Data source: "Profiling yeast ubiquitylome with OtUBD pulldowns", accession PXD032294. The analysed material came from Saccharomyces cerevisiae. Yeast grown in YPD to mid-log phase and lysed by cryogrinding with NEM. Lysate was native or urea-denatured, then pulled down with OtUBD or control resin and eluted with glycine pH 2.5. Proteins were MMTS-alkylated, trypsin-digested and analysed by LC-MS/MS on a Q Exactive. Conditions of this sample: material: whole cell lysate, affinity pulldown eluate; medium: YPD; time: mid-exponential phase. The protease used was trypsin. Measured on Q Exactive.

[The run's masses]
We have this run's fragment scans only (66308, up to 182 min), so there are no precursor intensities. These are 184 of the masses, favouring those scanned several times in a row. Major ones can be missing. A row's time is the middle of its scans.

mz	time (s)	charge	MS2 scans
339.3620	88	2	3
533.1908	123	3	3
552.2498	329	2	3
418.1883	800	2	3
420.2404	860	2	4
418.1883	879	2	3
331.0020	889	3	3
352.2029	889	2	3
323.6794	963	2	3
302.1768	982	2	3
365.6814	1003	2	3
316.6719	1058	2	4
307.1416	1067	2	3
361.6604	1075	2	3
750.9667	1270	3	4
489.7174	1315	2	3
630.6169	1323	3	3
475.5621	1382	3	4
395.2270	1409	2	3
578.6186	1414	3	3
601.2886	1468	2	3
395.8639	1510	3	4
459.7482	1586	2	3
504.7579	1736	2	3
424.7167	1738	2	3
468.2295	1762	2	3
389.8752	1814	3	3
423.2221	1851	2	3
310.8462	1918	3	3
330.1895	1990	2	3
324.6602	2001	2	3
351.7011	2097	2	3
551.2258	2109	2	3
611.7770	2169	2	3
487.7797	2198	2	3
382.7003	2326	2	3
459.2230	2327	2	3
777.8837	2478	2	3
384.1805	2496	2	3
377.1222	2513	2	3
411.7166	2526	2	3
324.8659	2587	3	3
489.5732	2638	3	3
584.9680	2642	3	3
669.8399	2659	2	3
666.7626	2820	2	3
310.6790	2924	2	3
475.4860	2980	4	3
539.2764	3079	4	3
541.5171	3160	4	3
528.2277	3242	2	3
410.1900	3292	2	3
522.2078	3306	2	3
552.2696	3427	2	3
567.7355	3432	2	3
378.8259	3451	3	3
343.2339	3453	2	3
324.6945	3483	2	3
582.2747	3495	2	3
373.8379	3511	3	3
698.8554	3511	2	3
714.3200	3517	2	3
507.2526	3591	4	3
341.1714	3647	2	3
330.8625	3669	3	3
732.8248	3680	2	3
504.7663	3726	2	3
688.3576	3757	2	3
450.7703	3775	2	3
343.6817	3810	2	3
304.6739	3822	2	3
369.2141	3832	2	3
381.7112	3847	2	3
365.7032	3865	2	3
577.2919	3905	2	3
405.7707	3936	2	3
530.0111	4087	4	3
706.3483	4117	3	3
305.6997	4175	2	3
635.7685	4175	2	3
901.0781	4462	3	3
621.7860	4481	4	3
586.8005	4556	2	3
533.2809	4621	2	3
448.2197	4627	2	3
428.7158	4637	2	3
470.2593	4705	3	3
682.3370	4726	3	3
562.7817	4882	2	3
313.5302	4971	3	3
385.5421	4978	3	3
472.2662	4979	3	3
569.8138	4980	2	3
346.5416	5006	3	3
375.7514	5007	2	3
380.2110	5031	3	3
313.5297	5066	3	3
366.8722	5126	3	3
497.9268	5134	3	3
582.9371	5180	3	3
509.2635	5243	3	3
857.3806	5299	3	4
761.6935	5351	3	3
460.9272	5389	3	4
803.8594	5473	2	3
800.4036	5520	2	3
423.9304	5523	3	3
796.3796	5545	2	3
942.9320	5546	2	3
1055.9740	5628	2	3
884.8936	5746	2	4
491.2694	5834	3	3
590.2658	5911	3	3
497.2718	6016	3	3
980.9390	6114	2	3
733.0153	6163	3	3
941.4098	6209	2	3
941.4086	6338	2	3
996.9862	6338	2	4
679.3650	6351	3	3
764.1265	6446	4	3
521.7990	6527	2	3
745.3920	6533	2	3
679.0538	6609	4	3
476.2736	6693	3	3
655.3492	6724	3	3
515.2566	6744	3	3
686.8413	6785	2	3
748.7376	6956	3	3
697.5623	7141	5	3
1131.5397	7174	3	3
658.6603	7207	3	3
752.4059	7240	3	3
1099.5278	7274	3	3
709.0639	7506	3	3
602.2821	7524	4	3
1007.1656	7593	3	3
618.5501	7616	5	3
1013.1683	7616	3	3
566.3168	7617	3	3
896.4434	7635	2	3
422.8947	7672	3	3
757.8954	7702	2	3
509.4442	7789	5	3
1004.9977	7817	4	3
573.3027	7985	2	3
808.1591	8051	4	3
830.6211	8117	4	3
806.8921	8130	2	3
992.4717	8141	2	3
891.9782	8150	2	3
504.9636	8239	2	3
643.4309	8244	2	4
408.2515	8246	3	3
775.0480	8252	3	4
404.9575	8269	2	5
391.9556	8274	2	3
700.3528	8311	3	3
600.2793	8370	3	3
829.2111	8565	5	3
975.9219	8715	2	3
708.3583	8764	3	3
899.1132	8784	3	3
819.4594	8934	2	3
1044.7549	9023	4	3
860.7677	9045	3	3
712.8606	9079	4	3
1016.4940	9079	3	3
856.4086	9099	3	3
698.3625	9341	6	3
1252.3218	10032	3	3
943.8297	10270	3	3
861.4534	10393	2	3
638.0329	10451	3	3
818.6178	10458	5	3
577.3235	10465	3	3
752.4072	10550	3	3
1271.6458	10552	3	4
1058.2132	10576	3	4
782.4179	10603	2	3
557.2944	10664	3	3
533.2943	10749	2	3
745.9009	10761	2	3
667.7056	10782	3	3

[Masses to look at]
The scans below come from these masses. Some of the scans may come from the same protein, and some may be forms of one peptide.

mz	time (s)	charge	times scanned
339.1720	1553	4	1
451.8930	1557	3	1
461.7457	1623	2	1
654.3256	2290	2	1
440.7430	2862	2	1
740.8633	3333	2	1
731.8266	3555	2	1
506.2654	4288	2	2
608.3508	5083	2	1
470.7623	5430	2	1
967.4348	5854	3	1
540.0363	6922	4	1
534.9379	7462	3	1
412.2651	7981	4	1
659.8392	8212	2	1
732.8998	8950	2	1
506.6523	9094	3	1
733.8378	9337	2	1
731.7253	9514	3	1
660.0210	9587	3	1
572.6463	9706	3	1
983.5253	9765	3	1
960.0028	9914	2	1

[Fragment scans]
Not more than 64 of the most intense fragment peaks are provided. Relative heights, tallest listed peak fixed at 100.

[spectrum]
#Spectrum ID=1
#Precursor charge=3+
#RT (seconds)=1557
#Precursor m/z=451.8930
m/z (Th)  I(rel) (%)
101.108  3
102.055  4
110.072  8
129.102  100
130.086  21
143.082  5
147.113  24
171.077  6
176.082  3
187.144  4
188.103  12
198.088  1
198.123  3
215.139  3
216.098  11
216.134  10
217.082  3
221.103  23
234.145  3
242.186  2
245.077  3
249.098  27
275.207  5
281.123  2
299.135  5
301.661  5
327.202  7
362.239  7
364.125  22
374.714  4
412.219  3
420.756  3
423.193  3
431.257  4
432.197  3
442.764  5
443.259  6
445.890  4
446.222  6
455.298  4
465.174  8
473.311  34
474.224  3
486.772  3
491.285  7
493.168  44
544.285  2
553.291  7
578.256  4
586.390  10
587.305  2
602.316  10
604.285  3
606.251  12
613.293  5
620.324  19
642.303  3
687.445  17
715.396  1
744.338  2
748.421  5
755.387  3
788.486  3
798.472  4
Fragment assignments: 147.113 = y1 +K, 275.207 = y2 +K, 362.239 = y3 +S, 491.285 = y4 +E, 620.324 = y5 +E, 748.421 = y6 +K, 374.714 = y6 2+, 431.257 = y7 2+ +L, 553.291 = y9 2+ +DE, 249.098 = b2 +(pyro)-QH, 364.125 = b3 +D, 493.168 = b4 +E, 606.251 = b5 +L, 432.197 = b7 2+ +KE, 604.285 = b10 2+ +ESK, 129.102 = y1-H2O, 130.086 = y1-NH3, 602.316 = y5-H2O, 301.661 = y5-H2O 2+, 486.772 = y8-H2O 2+, 544.285 = y9-H2O 2+, 423.193 = b7-H2O 2+, 221.103 = a2, 465.174 = a4, 578.256 = a5, 445.890 = p-H2O 3+, 446.222 = p-NH3 3+, 198.123 = internal SK-H2O, 216.134 = internal SK, 217.082 = internal ES, 242.186 = internal LK, 245.077 = internal DE, 101.108 = Imm-K, 102.055 = Imm-E, 110.072 = Imm-H
Matches:
1. (pyro)-QHDELKEESKK	0.99
Protein: Myosin-2 (MYO2, P19524)
Looks chimeric with: NTTIPTKK (2+), giving 216.098 = b2, 473.311 = y4, 586.390 = y5, 687.445 = y6, 788.486 = y7

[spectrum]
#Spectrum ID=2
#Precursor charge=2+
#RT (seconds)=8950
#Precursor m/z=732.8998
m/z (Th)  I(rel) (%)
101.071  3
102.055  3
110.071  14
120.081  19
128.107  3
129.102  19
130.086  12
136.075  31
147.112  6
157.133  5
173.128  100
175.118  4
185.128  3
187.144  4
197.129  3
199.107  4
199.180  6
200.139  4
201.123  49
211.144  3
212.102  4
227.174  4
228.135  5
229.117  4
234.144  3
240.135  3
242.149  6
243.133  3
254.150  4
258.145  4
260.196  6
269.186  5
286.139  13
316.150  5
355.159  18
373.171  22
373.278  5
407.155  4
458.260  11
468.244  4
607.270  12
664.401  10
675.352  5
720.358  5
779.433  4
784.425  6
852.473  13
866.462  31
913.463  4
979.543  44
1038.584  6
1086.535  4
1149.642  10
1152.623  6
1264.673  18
Fragment assignments: 147.112 = y1 +K, 260.196 = y2 +L, 373.278 = y3 +I, 664.401 = y5 +YQ, 779.433 = y6 +D, 866.462 = y7 +S, 979.543 = y8 +L, 1149.642 = y10 +GI, 1264.673 = y11 +D, 201.123 = b2 +SI, 316.150 = b3 +D, 373.171 = b4 +G, 129.102 = y1-H2O, 130.086 = y1-NH3, 355.159 = b4-H2O, 468.244 = b5-H2O, 173.128 = a2, 199.180 = internal IL-CO, 227.174 = internal IL, 229.117 = internal ID, 242.149 = internal QI, 286.139 = internal IDG, 407.155 = internal DYQ, 101.071 = Imm-Q, 136.075 = Imm-Y
Matches:
1. SIDGILSDYQILK	0.99
Protein: Dynein heavy chain, cytoplasmic (DYN1, P36022)

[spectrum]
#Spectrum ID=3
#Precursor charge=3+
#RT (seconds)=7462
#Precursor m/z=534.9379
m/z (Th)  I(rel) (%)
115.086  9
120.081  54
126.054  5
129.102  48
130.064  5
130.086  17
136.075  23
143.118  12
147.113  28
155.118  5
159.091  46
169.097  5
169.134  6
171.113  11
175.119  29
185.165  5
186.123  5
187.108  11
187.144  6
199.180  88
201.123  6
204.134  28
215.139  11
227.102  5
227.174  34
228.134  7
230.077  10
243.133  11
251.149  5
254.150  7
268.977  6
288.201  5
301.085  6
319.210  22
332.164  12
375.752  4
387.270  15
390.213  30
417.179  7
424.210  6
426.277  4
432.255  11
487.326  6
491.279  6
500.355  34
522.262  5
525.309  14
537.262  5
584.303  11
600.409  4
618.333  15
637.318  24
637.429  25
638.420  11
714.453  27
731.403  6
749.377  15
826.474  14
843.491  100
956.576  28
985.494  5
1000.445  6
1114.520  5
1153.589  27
Fragment assignments: 147.113 = y1 +K, 204.134 = y2 +G, 390.213 = y3 +W, 731.403 = y6 +DLI, 491.279 = y8 2+ +HL, 129.102 = y1-H2O, 130.086 = y1-NH3, 186.123 = y2-H2O, 826.474 = y7-H2O, 187.108 = a2, 136.075 = Imm-Y, 159.091 = Imm-W
Matches:
1. VDNYEHLDLIWGK with an M+1 precursor	0.90
Protein: Sterol esterase TGL1 (TGL1, P34163)
Looks chimeric with: LLENLNLLK (2+), giving 227.174 = b2, 487.326 = y4, 600.409 = y5, 714.453 = y6, 843.491 = y7, 956.576 = y8

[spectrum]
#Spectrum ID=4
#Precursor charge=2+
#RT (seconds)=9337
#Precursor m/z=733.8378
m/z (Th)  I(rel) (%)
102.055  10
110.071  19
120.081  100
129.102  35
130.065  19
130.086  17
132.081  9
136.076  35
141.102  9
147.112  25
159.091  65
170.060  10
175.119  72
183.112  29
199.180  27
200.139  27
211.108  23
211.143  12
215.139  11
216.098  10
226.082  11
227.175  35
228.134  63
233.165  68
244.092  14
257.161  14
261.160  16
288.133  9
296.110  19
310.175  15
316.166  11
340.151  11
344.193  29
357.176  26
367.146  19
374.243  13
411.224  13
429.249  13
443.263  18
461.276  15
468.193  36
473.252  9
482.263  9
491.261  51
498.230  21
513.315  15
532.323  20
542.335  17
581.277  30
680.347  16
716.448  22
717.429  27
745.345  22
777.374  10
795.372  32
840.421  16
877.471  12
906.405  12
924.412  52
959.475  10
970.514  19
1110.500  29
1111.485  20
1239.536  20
Fragment assignments: 147.112 = y1 +K, 296.110 = y2 +C(mmts), 367.146 = y3 +A, 468.193 = y4 +T, 581.277 = y5 +L, 680.347 = y6 +V, 795.372 = y7 +D, 924.412 = y8 +E, 1110.500 = y9 +W, 1239.536 = y10 +E, 228.134 = b2 +LN, 357.176 = b3 +E, 129.102 = y1-H2O, 130.086 = y1-NH3, 906.405 = y8-H2O, 211.108 = b2-NH3, 340.151 = b3-NH3, 200.139 = a2, 102.055 = Imm-E, 159.091 = Imm-W
Matches:
1. LNEWEDVLTAC(mmts)K	0.99
Protein: Essential for maintenance of the cell wall protein 1 (EMW1, P42842)

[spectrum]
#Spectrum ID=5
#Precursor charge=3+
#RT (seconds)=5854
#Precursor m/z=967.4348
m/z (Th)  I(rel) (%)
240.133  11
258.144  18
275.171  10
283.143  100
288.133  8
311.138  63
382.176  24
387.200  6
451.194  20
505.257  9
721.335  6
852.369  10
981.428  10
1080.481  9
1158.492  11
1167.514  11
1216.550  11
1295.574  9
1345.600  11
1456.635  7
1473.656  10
Fragment assignments: 275.171 = y2 +QK, 505.257 = y4 +TE, 721.335 = y6 +SE, 852.369 = y7 +M, 981.428 = y8 +E, 1080.481 = y9 +V, 1345.600 = y11 +HQ, 1473.656 = y12 +Q, 1216.550 = y21 2+, 1295.574 = y23 2+ +AS, 311.138 = b2 +YF, 382.176 = b3 +A, 258.144 = y2-NH3, 1456.635 = y12-NH3, 1158.492 = y20-NH3 2+, 451.194 = b4-H2O, 283.143 = a2
Matches:
1. YFASVEEENSATVQHQVEMSETEQK	0.90
Protein: Myosin-2 (MYO2, P19524)

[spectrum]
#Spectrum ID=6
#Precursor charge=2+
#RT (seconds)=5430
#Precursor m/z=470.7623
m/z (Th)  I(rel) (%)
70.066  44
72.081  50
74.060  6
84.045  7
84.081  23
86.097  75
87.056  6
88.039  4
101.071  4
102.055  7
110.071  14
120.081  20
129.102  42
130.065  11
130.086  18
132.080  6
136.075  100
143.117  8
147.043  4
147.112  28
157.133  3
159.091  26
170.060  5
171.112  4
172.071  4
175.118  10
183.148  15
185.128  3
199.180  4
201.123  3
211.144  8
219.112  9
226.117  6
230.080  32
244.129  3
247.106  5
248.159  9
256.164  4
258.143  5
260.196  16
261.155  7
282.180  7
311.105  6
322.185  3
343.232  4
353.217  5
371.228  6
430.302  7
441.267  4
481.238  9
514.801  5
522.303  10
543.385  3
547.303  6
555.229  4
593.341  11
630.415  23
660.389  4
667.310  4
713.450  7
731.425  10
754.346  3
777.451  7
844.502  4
Fragment assignments: 147.112 = y1 +K, 260.196 = y2 +L, 430.302 = y4 +GI, 543.385 = y5 +L, 630.415 = y6 +S, 777.451 = y7 +M(ox), 311.105 = b2 +YM(ox), 129.102 = y1-H2O, 130.086 = y1-NH3, 713.450 = y7-CH4SO, 247.106 = b2-CH4SO, 258.143 = internal SLG, 371.228 = internal SLGI, 84.081 = Imm-K-NH3, 86.097 = Imm-L/I, 136.075 = Imm-Y
Matches:
1. YM(ox)SLGILK	0.99
Protein: Essential for maintenance of the cell wall protein 1 (EMW1, P42842)

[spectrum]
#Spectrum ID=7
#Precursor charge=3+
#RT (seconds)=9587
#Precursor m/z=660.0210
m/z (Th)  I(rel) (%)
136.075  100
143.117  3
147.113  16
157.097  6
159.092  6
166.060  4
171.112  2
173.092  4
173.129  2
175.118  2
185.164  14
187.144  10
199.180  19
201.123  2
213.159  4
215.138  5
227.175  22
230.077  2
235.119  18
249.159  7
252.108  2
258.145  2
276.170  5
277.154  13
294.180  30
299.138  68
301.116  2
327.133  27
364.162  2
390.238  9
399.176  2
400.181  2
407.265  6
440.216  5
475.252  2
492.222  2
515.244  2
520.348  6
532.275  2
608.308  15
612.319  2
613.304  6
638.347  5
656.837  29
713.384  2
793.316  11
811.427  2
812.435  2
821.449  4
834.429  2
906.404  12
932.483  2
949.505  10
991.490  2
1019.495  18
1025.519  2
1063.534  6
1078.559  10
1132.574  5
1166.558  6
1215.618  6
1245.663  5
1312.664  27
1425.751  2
Fragment assignments: 147.113 = y1 +K, 294.180 = y2 +F, 407.265 = y3 +I, 520.348 = y4 +L, 821.449 = y6 +WD, 949.505 = y7 +Q, 1078.559 = y8 +E, 1215.618 = y9 +H, 608.308 = y9 2+, 1312.664 = y10 +P, 656.837 = y10 2+, 1425.751 = y11 +I, 713.384 = y11 2+, 327.133 = b2 +YY, 440.216 = b3 +I, 276.170 = y2-H2O, 277.154 = y2-NH3, 390.238 = y3-NH3, 932.483 = y7-NH3, 834.429 = b13-NH3 2+, 299.138 = a2, 199.180 = internal IL-CO, 227.175 = internal IL, 235.119 = internal PH, 364.162 = internal PHE, 492.222 = internal PHEQ, 136.075 = Imm-Y, 159.092 = Imm-W
Matches:
1. YYILIPHEQWDLIFK	0.99
Protein: Myosin-2 (MYO2, P19524)

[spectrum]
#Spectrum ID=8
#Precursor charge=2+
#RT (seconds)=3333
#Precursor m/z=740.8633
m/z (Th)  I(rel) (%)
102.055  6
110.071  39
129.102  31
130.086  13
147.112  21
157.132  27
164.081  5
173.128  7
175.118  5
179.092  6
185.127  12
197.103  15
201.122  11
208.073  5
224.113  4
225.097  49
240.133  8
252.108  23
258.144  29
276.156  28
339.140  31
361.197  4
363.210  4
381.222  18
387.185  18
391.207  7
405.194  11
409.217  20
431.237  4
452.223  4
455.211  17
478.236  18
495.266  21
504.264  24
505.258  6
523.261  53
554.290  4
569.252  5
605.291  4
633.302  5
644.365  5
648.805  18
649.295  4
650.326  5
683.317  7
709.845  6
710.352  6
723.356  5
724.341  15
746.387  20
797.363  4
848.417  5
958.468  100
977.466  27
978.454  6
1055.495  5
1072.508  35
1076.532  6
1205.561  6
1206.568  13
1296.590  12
Fragment assignments: 147.112 = y1 +K, 276.156 = y2 +E, 405.194 = y3 +E, 504.264 = y4 +V, 633.302 = y5 +E, 746.387 = y6 +L, 958.468 = y8 +PD, 1072.508 = y9 +N, 605.291 = y10 2+ +H, 1296.590 = y11 +S, 648.805 = y11 2+, 185.127 = b2 +AI, 409.217 = b4 +SH, 523.261 = b5 +N, 848.417 = b8 +PDL, 977.466 = b9 +E, 1076.532 = b10 +V, 1205.561 = b11 +E, 129.102 = y1-H2O, 130.086 = y1-NH3, 258.144 = y2-H2O, 387.185 = y3-H2O, 1055.495 = y9-NH3, 391.207 = b4-H2O, 505.258 = b5-H2O, 157.132 = a2, 381.222 = a4, 495.266 = a5, 173.128 = internal IS-CO, 197.103 = internal SH-CO, 201.122 = internal IS, 224.113 = internal HN-CO, 225.097 = internal SH, 252.108 = internal HN, 339.140 = internal SHN, 452.223 = internal ISHN, 455.211 = internal PDLE, 683.317 = internal PDLEVE, 102.055 = Imm-E, 110.071 = Imm-H
Matches:
1. AISHNPDLEVEEK	0.90
Protein: Essential for maintenance of the cell wall protein 1 (EMW1, P42842)

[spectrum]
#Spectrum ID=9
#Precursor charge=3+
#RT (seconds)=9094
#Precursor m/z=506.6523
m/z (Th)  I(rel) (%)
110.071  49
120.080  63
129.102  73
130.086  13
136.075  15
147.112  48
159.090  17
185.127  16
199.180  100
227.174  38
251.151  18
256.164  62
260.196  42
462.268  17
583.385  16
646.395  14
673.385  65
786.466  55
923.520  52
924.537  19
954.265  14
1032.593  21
Fragment assignments: 147.112 = y1 +K, 260.196 = y2 +I, 673.385 = y6, 786.466 = y7 +I, 923.520 = y8 +H, 462.268 = y8 2+, 227.174 = b2 +IL, 129.102 = y1-H2O, 130.086 = y1-NH3, 199.180 = a2, 185.127 = internal LA, 251.151 = internal LH, 256.164 = internal LAA, 110.071 = Imm-H
Matches:
1. ILAALLHIGNIEIK	0.90
Protein: Myosin-2 (MYO2, P19524)

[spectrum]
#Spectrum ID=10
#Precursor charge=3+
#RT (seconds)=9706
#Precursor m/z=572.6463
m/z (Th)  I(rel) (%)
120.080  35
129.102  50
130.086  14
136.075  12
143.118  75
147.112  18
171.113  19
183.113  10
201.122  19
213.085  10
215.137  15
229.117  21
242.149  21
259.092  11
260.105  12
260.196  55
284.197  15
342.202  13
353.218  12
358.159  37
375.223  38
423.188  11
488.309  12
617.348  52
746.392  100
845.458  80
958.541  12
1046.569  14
Fragment assignments: 147.112 = y1 +K, 260.196 = y2 +L, 375.223 = y3 +D, 488.309 = y4 +L, 617.348 = y5 +E, 746.392 = y6 +E, 845.458 = y7 +V, 958.541 = y8 +L, 171.113 = b2 +GL, 284.197 = b3 +L, 129.102 = y1-H2O, 130.086 = y1-NH3, 143.118 = a2, 183.113 = internal SL-H2O, 201.122 = internal SL, 229.117 = internal VE, 242.149 = internal LQ, 259.092 = internal EE, 260.105 = internal QM, 342.202 = internal LVE, 358.159 = internal VEE
Matches:
1. GLLQMQSLVEELDLK	0.99
Protein: Essential for maintenance of the cell wall protein 1 (EMW1, P42842)

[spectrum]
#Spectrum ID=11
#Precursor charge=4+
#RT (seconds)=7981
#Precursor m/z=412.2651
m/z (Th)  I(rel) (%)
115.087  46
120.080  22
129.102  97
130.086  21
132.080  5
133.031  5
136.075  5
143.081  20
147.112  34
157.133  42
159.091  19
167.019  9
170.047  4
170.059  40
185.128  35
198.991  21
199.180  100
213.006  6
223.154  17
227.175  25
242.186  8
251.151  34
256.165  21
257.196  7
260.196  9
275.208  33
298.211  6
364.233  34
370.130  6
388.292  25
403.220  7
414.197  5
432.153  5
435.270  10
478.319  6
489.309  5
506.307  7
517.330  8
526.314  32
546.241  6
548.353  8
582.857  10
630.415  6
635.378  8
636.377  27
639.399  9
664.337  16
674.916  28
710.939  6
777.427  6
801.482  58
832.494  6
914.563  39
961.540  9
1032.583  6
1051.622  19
Compared with scan 9, the neutral mass is about 128.10 Da heavier. Shared peaks include that scan's b2 and y1. Shifted by that mass, divided by the ion's charge: that scan's y2 to 388.292 (y3 here), y6 to 801.482 (y7 here), y7 to 914.563 (y8 here), y8 to 1051.622 (y9 here), y8 2+ to 526.314 (y9 2+ here).
Fragment assignments: 147.112 = y1 +K, 275.208 = y2 +K, 388.292 = y3 +I, 517.330 = y4 +E, 630.415 = y5 +I, 801.482 = y7 +GN, 914.563 = y8 +I, 1051.622 = y9 +H, 526.314 = y9 2+, 582.857 = y10 2+ +L, 639.399 = y11 2+ +L, 674.916 = y12 2+ +A, 227.175 = b2 +IL, 298.211 = b3 +A, 129.102 = y1-H2O, 130.086 = y1-NH3, 257.196 = y2-H2O, 199.180 = a2, 115.087 = internal AA-CO, 143.081 = internal AA, 157.133 = internal LA-CO, 185.128 = internal LA, 223.154 = internal LH-CO, 242.186 = internal IK, 251.151 = internal LH, 256.165 = internal LAA, 364.233 = internal LLH, 414.197 = internal GNIE, 435.270 = internal ALLH
Matches:
1. ILAALLHIGNIEIKK	0.99
Protein: Myosin-2 (MYO2, P19524)

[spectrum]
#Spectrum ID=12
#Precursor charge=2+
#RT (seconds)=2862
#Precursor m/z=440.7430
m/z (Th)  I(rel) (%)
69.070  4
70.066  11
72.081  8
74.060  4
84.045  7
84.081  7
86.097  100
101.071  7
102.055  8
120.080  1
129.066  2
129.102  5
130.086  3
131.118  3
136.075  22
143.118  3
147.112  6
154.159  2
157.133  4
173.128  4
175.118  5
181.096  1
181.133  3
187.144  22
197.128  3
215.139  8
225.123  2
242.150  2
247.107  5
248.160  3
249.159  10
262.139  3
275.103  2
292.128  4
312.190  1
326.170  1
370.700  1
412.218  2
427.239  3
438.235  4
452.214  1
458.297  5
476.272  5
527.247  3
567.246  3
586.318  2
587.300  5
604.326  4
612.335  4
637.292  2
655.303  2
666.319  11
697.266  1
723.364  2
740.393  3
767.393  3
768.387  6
Fragment assignments: 147.112 = y1 +K, 262.139 = y2 +D, 476.272 = y4 +TL, 604.326 = y5 +Q, 767.393 = y6 +Y, 129.102 = y1-H2O, 130.086 = y1-NH3, 586.318 = y5-H2O, 587.300 = y5-NH3, 249.159 = a2, 187.144 = internal TL-CO, 197.128 = internal TL-H2O, 215.139 = internal TL, 292.128 = internal YQ, 74.060 = Imm-T, 84.045 = Imm-Q-NH3, 84.081 = Imm-K-NH3, 86.097 = Imm-L/I, 101.071 = Imm-Q, 136.075 = Imm-Y
Matches:
1. LYQTLDK	0.99
Protein: Myosin-2 (MYO2, P19524)

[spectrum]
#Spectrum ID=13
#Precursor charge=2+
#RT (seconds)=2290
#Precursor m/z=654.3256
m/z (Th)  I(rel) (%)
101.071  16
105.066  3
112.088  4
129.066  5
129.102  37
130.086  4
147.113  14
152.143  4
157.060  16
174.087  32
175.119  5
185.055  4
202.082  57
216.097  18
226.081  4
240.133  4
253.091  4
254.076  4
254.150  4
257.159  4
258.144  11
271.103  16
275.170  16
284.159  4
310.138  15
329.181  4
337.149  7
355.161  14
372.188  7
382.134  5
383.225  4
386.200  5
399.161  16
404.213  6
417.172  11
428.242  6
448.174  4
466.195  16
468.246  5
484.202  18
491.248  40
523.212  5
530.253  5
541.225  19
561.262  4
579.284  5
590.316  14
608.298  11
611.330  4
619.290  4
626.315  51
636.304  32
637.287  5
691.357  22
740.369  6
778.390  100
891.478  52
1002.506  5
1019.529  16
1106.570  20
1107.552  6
Fragment assignments: 147.113 = y1 +K, 275.170 = y2 +Q, 404.213 = y3 +E, 491.248 = y4 +S, 590.316 = y5 +V, 691.357 = y6 +T, 778.390 = y7 +S, 891.478 = y8 +I, 1019.529 = y9 +Q, 1106.570 = y10 +S, 202.082 = b2 +NS, 417.172 = b4 +SQ, 530.253 = b5 +I, 129.102 = y1-H2O, 130.086 = y1-NH3, 257.159 = y2-H2O, 258.144 = y2-NH3, 386.200 = y3-H2O, 1002.506 = y9-NH3, 185.055 = b2-NH3, 271.103 = b3-H2O, 399.161 = b4-H2O, 174.087 = a2, 216.097 = internal SQ, 329.181 = internal SQI, 101.071 = Imm-Q
Matches:
1. NSSQISTVSEQK	0.99
Protein: Protein NBA1 (NBA1, Q08229)

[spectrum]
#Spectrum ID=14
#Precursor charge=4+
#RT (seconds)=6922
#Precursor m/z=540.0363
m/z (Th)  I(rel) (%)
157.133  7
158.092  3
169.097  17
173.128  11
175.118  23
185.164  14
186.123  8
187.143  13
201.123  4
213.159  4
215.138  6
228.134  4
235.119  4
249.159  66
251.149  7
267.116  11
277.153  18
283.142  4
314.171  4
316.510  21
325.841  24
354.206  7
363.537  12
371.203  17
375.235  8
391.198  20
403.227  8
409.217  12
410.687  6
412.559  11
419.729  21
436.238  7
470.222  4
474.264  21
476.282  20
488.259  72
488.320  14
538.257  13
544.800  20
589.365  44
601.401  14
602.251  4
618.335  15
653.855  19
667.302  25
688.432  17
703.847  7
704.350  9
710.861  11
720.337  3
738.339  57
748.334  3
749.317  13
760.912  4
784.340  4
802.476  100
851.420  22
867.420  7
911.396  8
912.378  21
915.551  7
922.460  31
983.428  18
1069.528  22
Fragment assignments: 175.118 = y1 +R, 409.217 = y3 +AY, 538.257 = y4 +E, 667.302 = y5 +E, 738.339 = y6 +A, 851.420 = y7 +I, 922.460 = y8 +A, 1069.528 = y9 +F, 371.203 = b6 2+, 419.729 = b7 2+ +P, 488.259 = b8 2+ +H, 325.841 = b8 3+, 544.800 = b9 2+ +L, 363.537 = b9 3+, 618.335 = b10 2+ +F, 412.559 = b10 3+, 653.855 = b11 2+ +A, 436.238 = b11 3+, 158.092 = y1-NH3, 235.119 = internal PH, 251.149 = internal HL, 314.171 = internal IAE
Matches:
1. RRGELEPHLFAIAEEAYR	0.99
Protein: Myosin-2 (MYO2, P19524)
Looks chimeric with: YINVLSITR (2+), giving 277.153 = b2, 391.198 = b3, 476.282 = y4, 589.365 = y5, 688.432 = y6, 802.476 = y7

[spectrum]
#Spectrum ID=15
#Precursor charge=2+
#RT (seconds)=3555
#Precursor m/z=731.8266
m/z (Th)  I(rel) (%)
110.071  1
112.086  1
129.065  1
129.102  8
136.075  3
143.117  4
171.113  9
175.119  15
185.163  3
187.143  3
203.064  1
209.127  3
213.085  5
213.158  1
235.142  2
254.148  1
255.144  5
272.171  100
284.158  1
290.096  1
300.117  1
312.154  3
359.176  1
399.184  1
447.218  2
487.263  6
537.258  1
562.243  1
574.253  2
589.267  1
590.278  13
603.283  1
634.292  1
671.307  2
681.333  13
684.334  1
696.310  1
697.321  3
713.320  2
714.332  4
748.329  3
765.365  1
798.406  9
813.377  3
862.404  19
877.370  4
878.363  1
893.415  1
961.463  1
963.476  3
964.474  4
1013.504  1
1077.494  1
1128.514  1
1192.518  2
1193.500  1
Fragment assignments: 175.119 = y1 +R, 765.365 = y6, 862.404 = y7 +P, 961.463 = y8 +V, 203.064 = b2 +SD, 290.096 = b3 +S, 748.329 = y6-NH3, 798.406 = y7-CH4SO, 112.086 = Imm-R-NH3
Matches:
1. SDSPDVPSM(ox)DQIR	0.90
Protein: Chromatin structure-remodeling complex protein RSC30 (RSC30, P38781)

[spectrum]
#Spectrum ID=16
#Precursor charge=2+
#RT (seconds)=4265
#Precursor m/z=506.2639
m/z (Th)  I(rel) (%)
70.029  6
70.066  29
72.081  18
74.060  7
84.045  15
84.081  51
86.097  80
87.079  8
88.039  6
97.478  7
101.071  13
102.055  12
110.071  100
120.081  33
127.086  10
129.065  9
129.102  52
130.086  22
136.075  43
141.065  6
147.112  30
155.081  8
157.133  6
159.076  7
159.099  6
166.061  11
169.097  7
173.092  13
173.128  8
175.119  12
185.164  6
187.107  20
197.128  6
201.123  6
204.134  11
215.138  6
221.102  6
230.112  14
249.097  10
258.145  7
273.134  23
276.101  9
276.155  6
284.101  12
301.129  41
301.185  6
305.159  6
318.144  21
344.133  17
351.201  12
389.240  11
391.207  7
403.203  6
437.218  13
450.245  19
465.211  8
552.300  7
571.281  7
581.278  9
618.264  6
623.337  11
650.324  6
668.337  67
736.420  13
Fragment assignments: 147.112 = y1 +K, 276.155 = y2 +E, 389.240 = y3 +L, 552.300 = y4 +Y, 623.337 = y5 +A, 736.420 = y6 +L, 129.065 = b2 +AG, 276.101 = b3 +M(ox), 129.102 = y1-H2O, 130.086 = y1-NH3, 258.145 = y2-H2O, 101.071 = a2, 318.144 = internal GM(ox)L, 84.045 = Imm-E-H2O, 84.081 = Imm-K-NH3, 86.097 = Imm-L/I, 102.055 = Imm-E, 136.075 = Imm-Y
Matches:
1. AGM(ox)LAYLEK	0.99
Protein: Myosin-2 (MYO2, P19524)

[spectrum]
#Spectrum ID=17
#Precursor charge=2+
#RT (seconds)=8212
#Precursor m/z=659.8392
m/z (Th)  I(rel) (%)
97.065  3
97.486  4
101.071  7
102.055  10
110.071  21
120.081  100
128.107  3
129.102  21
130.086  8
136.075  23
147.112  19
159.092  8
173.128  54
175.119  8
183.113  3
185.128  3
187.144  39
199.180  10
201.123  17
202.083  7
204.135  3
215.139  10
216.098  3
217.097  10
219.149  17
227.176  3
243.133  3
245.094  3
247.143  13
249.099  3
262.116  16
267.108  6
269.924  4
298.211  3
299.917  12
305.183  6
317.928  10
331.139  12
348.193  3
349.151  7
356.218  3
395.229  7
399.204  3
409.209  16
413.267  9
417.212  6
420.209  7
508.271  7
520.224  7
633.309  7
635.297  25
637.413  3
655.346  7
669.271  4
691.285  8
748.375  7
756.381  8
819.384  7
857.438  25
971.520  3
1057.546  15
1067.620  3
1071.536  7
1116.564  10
Fragment assignments: 147.112 = y1 +K, 409.209 = y3 +FD, 508.271 = y4 +V, 655.346 = y5 +F, 756.381 = y6 +T, 857.438 = y7 +T, 262.116 = b2 +FN, 349.151 = b3 +S, 1057.546 = b9, 129.102 = y1-H2O, 130.086 = y1-NH3, 245.094 = b2-NH3, 331.139 = b3-H2O, 348.193 = internal TFV, 120.081 = Imm-F
Matches:
1. FNSITTFVFDK	0.99
Protein: Copper-transporting ATPase (CCC2, P38995)

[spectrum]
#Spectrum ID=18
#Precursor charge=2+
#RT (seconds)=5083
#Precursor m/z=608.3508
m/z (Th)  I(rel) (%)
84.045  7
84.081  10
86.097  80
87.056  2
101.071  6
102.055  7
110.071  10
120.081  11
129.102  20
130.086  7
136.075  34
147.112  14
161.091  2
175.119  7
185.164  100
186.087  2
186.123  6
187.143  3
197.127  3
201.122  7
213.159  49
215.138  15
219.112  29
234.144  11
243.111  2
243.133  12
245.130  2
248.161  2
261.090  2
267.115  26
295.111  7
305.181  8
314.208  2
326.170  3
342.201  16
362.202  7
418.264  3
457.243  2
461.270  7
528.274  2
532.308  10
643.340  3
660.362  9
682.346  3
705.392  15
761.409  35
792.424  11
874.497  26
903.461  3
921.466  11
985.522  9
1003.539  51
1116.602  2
Fragment assignments: 147.112 = y1 +K, 234.144 = y2 +S, 305.181 = y3 +A, 418.264 = y4 +L, 532.308 = y5 +N, 660.362 = y6 +Q, 761.409 = y7 +T, 874.497 = y8 +L, 1003.539 = y9 +E, 213.159 = b2 +VI, 342.201 = b3 +E, 129.102 = y1-H2O, 130.086 = y1-NH3, 643.340 = y6-NH3, 985.522 = y9-H2O, 185.164 = a2, 314.208 = a3, 187.143 = internal LT-CO, 197.127 = internal LT-H2O, 215.138 = internal LT, 243.133 = internal IE, 84.045 = Imm-E-H2O, 84.081 = Imm-K-NH3, 86.097 = Imm-L/I, 87.056 = Imm-N, 101.071 = Imm-Q, 102.055 = Imm-E
Matches:
1. VIELTQNLASK	0.99
Protein: Myosin-2 (MYO2, P19524)
Looks chimeric with: YMESPFVNTK (2+), giving 248.161 = y2, 295.111 = b2, 362.202 = y3, 461.270 = y4, 705.392 = y6, 792.424 = y7, 921.466 = y8

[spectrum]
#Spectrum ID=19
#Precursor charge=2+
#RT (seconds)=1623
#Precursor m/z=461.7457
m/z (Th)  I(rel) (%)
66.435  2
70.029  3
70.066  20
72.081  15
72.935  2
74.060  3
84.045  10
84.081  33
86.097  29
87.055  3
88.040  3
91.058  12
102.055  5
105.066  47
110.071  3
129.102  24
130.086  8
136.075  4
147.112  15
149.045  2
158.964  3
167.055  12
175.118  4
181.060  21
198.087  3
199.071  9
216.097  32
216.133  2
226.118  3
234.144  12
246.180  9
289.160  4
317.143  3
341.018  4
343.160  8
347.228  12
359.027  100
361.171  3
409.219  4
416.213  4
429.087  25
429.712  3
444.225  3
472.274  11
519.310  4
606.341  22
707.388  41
Fragment assignments: 147.112 = y1 +K, 234.144 = y2 +S, 347.228 = y3 +L, 519.310 = y5 +TA, 606.341 = y6 +S, 707.388 = y7 +T, 216.097 = b2 +SQ, 317.143 = b3 +T, 129.102 = y1-H2O, 130.086 = y1-NH3, 216.133 = y2-H2O, 409.219 = y8-H2O 2+, 198.087 = b2-H2O, 199.071 = b2-NH3, 361.171 = internal TSTA, 74.060 = Imm-T, 84.045 = Imm-Q-NH3, 84.081 = Imm-K-NH3, 86.097 = Imm-L/I
Matches:
1. SQTSTALSK	0.99
Protein: Copper-transporting ATPase (CCC2, P38995)

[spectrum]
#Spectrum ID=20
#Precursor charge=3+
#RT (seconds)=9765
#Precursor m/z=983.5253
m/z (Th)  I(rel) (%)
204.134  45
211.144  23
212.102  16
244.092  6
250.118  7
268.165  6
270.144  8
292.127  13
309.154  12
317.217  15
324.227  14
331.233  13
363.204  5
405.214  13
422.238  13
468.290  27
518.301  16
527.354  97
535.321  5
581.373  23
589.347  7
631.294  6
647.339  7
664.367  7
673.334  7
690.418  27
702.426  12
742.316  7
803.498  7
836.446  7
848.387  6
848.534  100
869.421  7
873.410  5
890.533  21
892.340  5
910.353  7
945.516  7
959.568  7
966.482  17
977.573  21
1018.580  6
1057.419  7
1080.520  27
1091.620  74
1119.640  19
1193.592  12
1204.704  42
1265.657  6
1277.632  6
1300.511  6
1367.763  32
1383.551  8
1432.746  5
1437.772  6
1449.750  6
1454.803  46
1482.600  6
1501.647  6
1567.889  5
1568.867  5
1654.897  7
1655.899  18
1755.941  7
Fragment assignments: 331.233 = y3 +AIK, 468.290 = y4 +H, 581.373 = y5 +L, 848.534 = y8 +PAV, 977.573 = y9 +E, 1091.620 = y10 +N, 1204.704 = y11 +L, 1367.763 = y12 +Y, 1454.803 = y13 +S, 1567.889 = y14 +L, 1654.897 = y15 +S, 1755.941 = y16 +T, 212.102 = b2 +NP, 309.154 = b3 +P, 422.238 = b4 +I, 535.321 = b5 +L, 664.367 = b6 +E, 836.446 = b8 +AT, 1080.520 = b10 +ED, 1193.592 = b11 +L, 959.568 = y9-H2O, 1437.772 = y13-NH3, 292.127 = b3-NH3, 405.214 = b4-NH3, 518.301 = b5-NH3, 647.339 = b6-NH3, 1277.632 = b12-NH3, 211.144 = internal PI, 244.092 = internal NE, 268.165 = internal PAV, 324.227 = internal PIL, 589.347 = internal PAVLHA
Matches:
1. NPPILEATEDLTSLSYLNEPAVLHAIK	0.99
Protein: Myosin-2 (MYO2, P19524)

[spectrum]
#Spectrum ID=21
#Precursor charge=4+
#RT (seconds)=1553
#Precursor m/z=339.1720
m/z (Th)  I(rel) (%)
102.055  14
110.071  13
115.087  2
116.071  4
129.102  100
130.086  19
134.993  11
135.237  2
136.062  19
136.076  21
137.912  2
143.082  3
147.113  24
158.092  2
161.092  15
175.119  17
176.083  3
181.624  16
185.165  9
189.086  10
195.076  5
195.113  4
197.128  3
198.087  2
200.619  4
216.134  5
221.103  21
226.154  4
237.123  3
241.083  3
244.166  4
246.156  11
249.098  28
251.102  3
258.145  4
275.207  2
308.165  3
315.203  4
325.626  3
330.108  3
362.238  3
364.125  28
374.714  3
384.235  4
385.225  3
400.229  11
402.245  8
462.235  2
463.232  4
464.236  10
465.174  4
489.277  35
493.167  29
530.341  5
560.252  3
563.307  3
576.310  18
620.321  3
Same neutral mass as scan 1, at another charge and at about the same time. Shared peaks include that scan's b2, b3, b4, y1, y2, y3, y5 and y6 2+.
Fragment assignments: 147.113 = y1 +K, 275.207 = y2 +K, 362.238 = y3 +S, 181.624 = y3 2+, 620.321 = y5 +EE, 374.714 = y6 2+ +K, 249.098 = b2 +(pyro)-QH, 364.125 = b3 +D, 493.167 = b4 +E, 129.102 = y1-H2O, 130.086 = y1-NH3, 221.103 = a2, 465.174 = a4, 102.055 = Imm-E, 110.071 = Imm-H
Matches:
1. (pyro)-QHDELKEESKK	0.99
Protein: Myosin-2 (MYO2, P19524)

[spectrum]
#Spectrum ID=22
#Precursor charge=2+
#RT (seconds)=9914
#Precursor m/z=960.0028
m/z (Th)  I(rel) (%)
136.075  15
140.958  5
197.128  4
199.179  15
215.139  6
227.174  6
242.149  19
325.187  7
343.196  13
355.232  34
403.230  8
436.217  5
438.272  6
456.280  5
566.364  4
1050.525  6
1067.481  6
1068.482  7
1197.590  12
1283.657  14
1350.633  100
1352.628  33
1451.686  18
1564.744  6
Fragment assignments: 403.230 = y3 +VER, 1067.481 = y9, 1350.633 = y12 +PSV, 1451.686 = y13 +T, 227.174 = b2 +LI, 355.232 = b3 +Q, 199.179 = a2, 197.128 = internal LT-H2O, 215.139 = internal LT, 242.149 = internal IQ, 325.187 = internal QLT-H2O, 343.196 = internal QLT, 456.280 = internal IQLT, 1068.482 = y9 M+1
Matches:
1. LIQLTPSVC(mmts)SIISDVER	0.90
Protein: Copper-transporting ATPase (CCC2, P38995)

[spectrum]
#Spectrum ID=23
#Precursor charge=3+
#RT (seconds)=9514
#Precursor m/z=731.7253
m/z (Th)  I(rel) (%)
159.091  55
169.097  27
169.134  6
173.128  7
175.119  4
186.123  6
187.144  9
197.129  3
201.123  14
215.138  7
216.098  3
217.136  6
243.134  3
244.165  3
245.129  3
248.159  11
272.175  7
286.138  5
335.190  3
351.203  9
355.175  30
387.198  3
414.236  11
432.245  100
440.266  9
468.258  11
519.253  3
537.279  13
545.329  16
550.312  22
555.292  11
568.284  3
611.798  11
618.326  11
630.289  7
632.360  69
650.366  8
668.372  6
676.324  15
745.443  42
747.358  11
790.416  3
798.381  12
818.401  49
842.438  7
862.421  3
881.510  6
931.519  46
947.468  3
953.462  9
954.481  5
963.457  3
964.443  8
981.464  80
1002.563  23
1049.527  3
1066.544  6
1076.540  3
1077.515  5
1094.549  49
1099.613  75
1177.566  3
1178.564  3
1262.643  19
Fragment assignments: 248.159 = y2 +TK, 335.190 = y3 +S, 432.245 = y4 +P, 545.329 = y5 +L, 632.360 = y6 +S, 745.443 = y7 +L, 931.519 = y8 +W, 1002.563 = y9 +A, 1099.613 = y10 +P, 550.312 = y10 2+, 519.253 = b4, 618.326 = b5 +V, 747.358 = b6 +E, 818.401 = b7 +A, 981.464 = b8 +Y, 1094.549 = b9 +I, 1262.643 = b11 +PA, 414.236 = y4-H2O, 963.457 = b8-H2O, 964.443 = b8-NH3, 1076.540 = b9-H2O, 1077.515 = b9-NH3, 169.097 = internal PA, 173.128 = internal LS-CO, 201.123 = internal LS, 286.138 = internal PST, 355.175 = internal PAW, 468.258 = internal IPAW, 555.292 = internal PAWLS, 668.372 = internal PAWLSL, 159.091 = Imm-W
Matches:
1. KFDQVEAYIPAWLSLPSTK	0.99
Protein: Myosin-2 (MYO2, P19524)

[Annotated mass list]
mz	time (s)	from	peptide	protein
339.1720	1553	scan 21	(pyro)-QHDELKEESKK	MYO2
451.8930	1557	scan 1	(pyro)-QHDELKEESKK	MYO2
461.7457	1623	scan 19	SQTSTALSK	CCC2
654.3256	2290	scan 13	NSSQISTVSEQK	NBA1
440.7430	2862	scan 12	LYQTLDK	MYO2
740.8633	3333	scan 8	AISHNPDLEVEEK	EMW1
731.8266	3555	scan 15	SDSPDVPSM(ox)DQIR	RSC30
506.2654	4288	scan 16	AGM(ox)LAYLEK	MYO2
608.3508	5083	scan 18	VIELTQNLASK	MYO2
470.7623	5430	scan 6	YM(ox)SLGILK	EMW1
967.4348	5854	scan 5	YFASVEEENSATVQHQVEMSETEQK	MYO2
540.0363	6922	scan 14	RRGELEPHLFAIAEEAYR	MYO2
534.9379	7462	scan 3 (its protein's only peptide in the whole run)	VDNYEHLDLIWGK with an M+1 precursor	TGL1 (rests on one peptide)
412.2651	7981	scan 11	ILAALLHIGNIEIKK	MYO2
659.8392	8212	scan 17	FNSITTFVFDK	CCC2
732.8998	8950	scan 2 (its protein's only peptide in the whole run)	SIDGILSDYQILK	DYN1 (rests on one peptide)
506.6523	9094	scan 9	ILAALLHIGNIEIK	MYO2
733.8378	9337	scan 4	LNEWEDVLTAC(mmts)K	EMW1
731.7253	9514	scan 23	KFDQVEAYIPAWLSLPSTK	MYO2
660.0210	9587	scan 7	YYILIPHEQWDLIFK	MYO2
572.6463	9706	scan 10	GLLQMQSLVEELDLK	EMW1
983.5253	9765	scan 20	NPPILEATEDLTSLSYLNEPAVLHAIK	MYO2
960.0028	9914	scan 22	LIQLTPSVC(mmts)SIISDVER	CCC2

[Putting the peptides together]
- Scans 1, 5, 7, 9, 11, 12, 14, 16, 18, 20, 21 and 23: 11 peptides of Myosin-2 (MYO2, P19524). These scans cover residues 65-91, 132-149, 180-204, 337-351, 538-544, 718-732, 770-778, 947-957, 1034-1044 and 1541-1559 of its 1574 residues.
- Scans 4, 6, 8 and 10: 4 peptides of Essential for maintenance of the cell wall protein 1 (EMW1, P42842). These scans cover residues 466-480, 520-527, 719-730 and 821-833 of its 904 residues.
- Scans 17, 19 and 22: 3 peptides of Copper-transporting ATPase (CCC2, P38995). These scans cover residues 395-420 and 618-628 of its 1004 residues.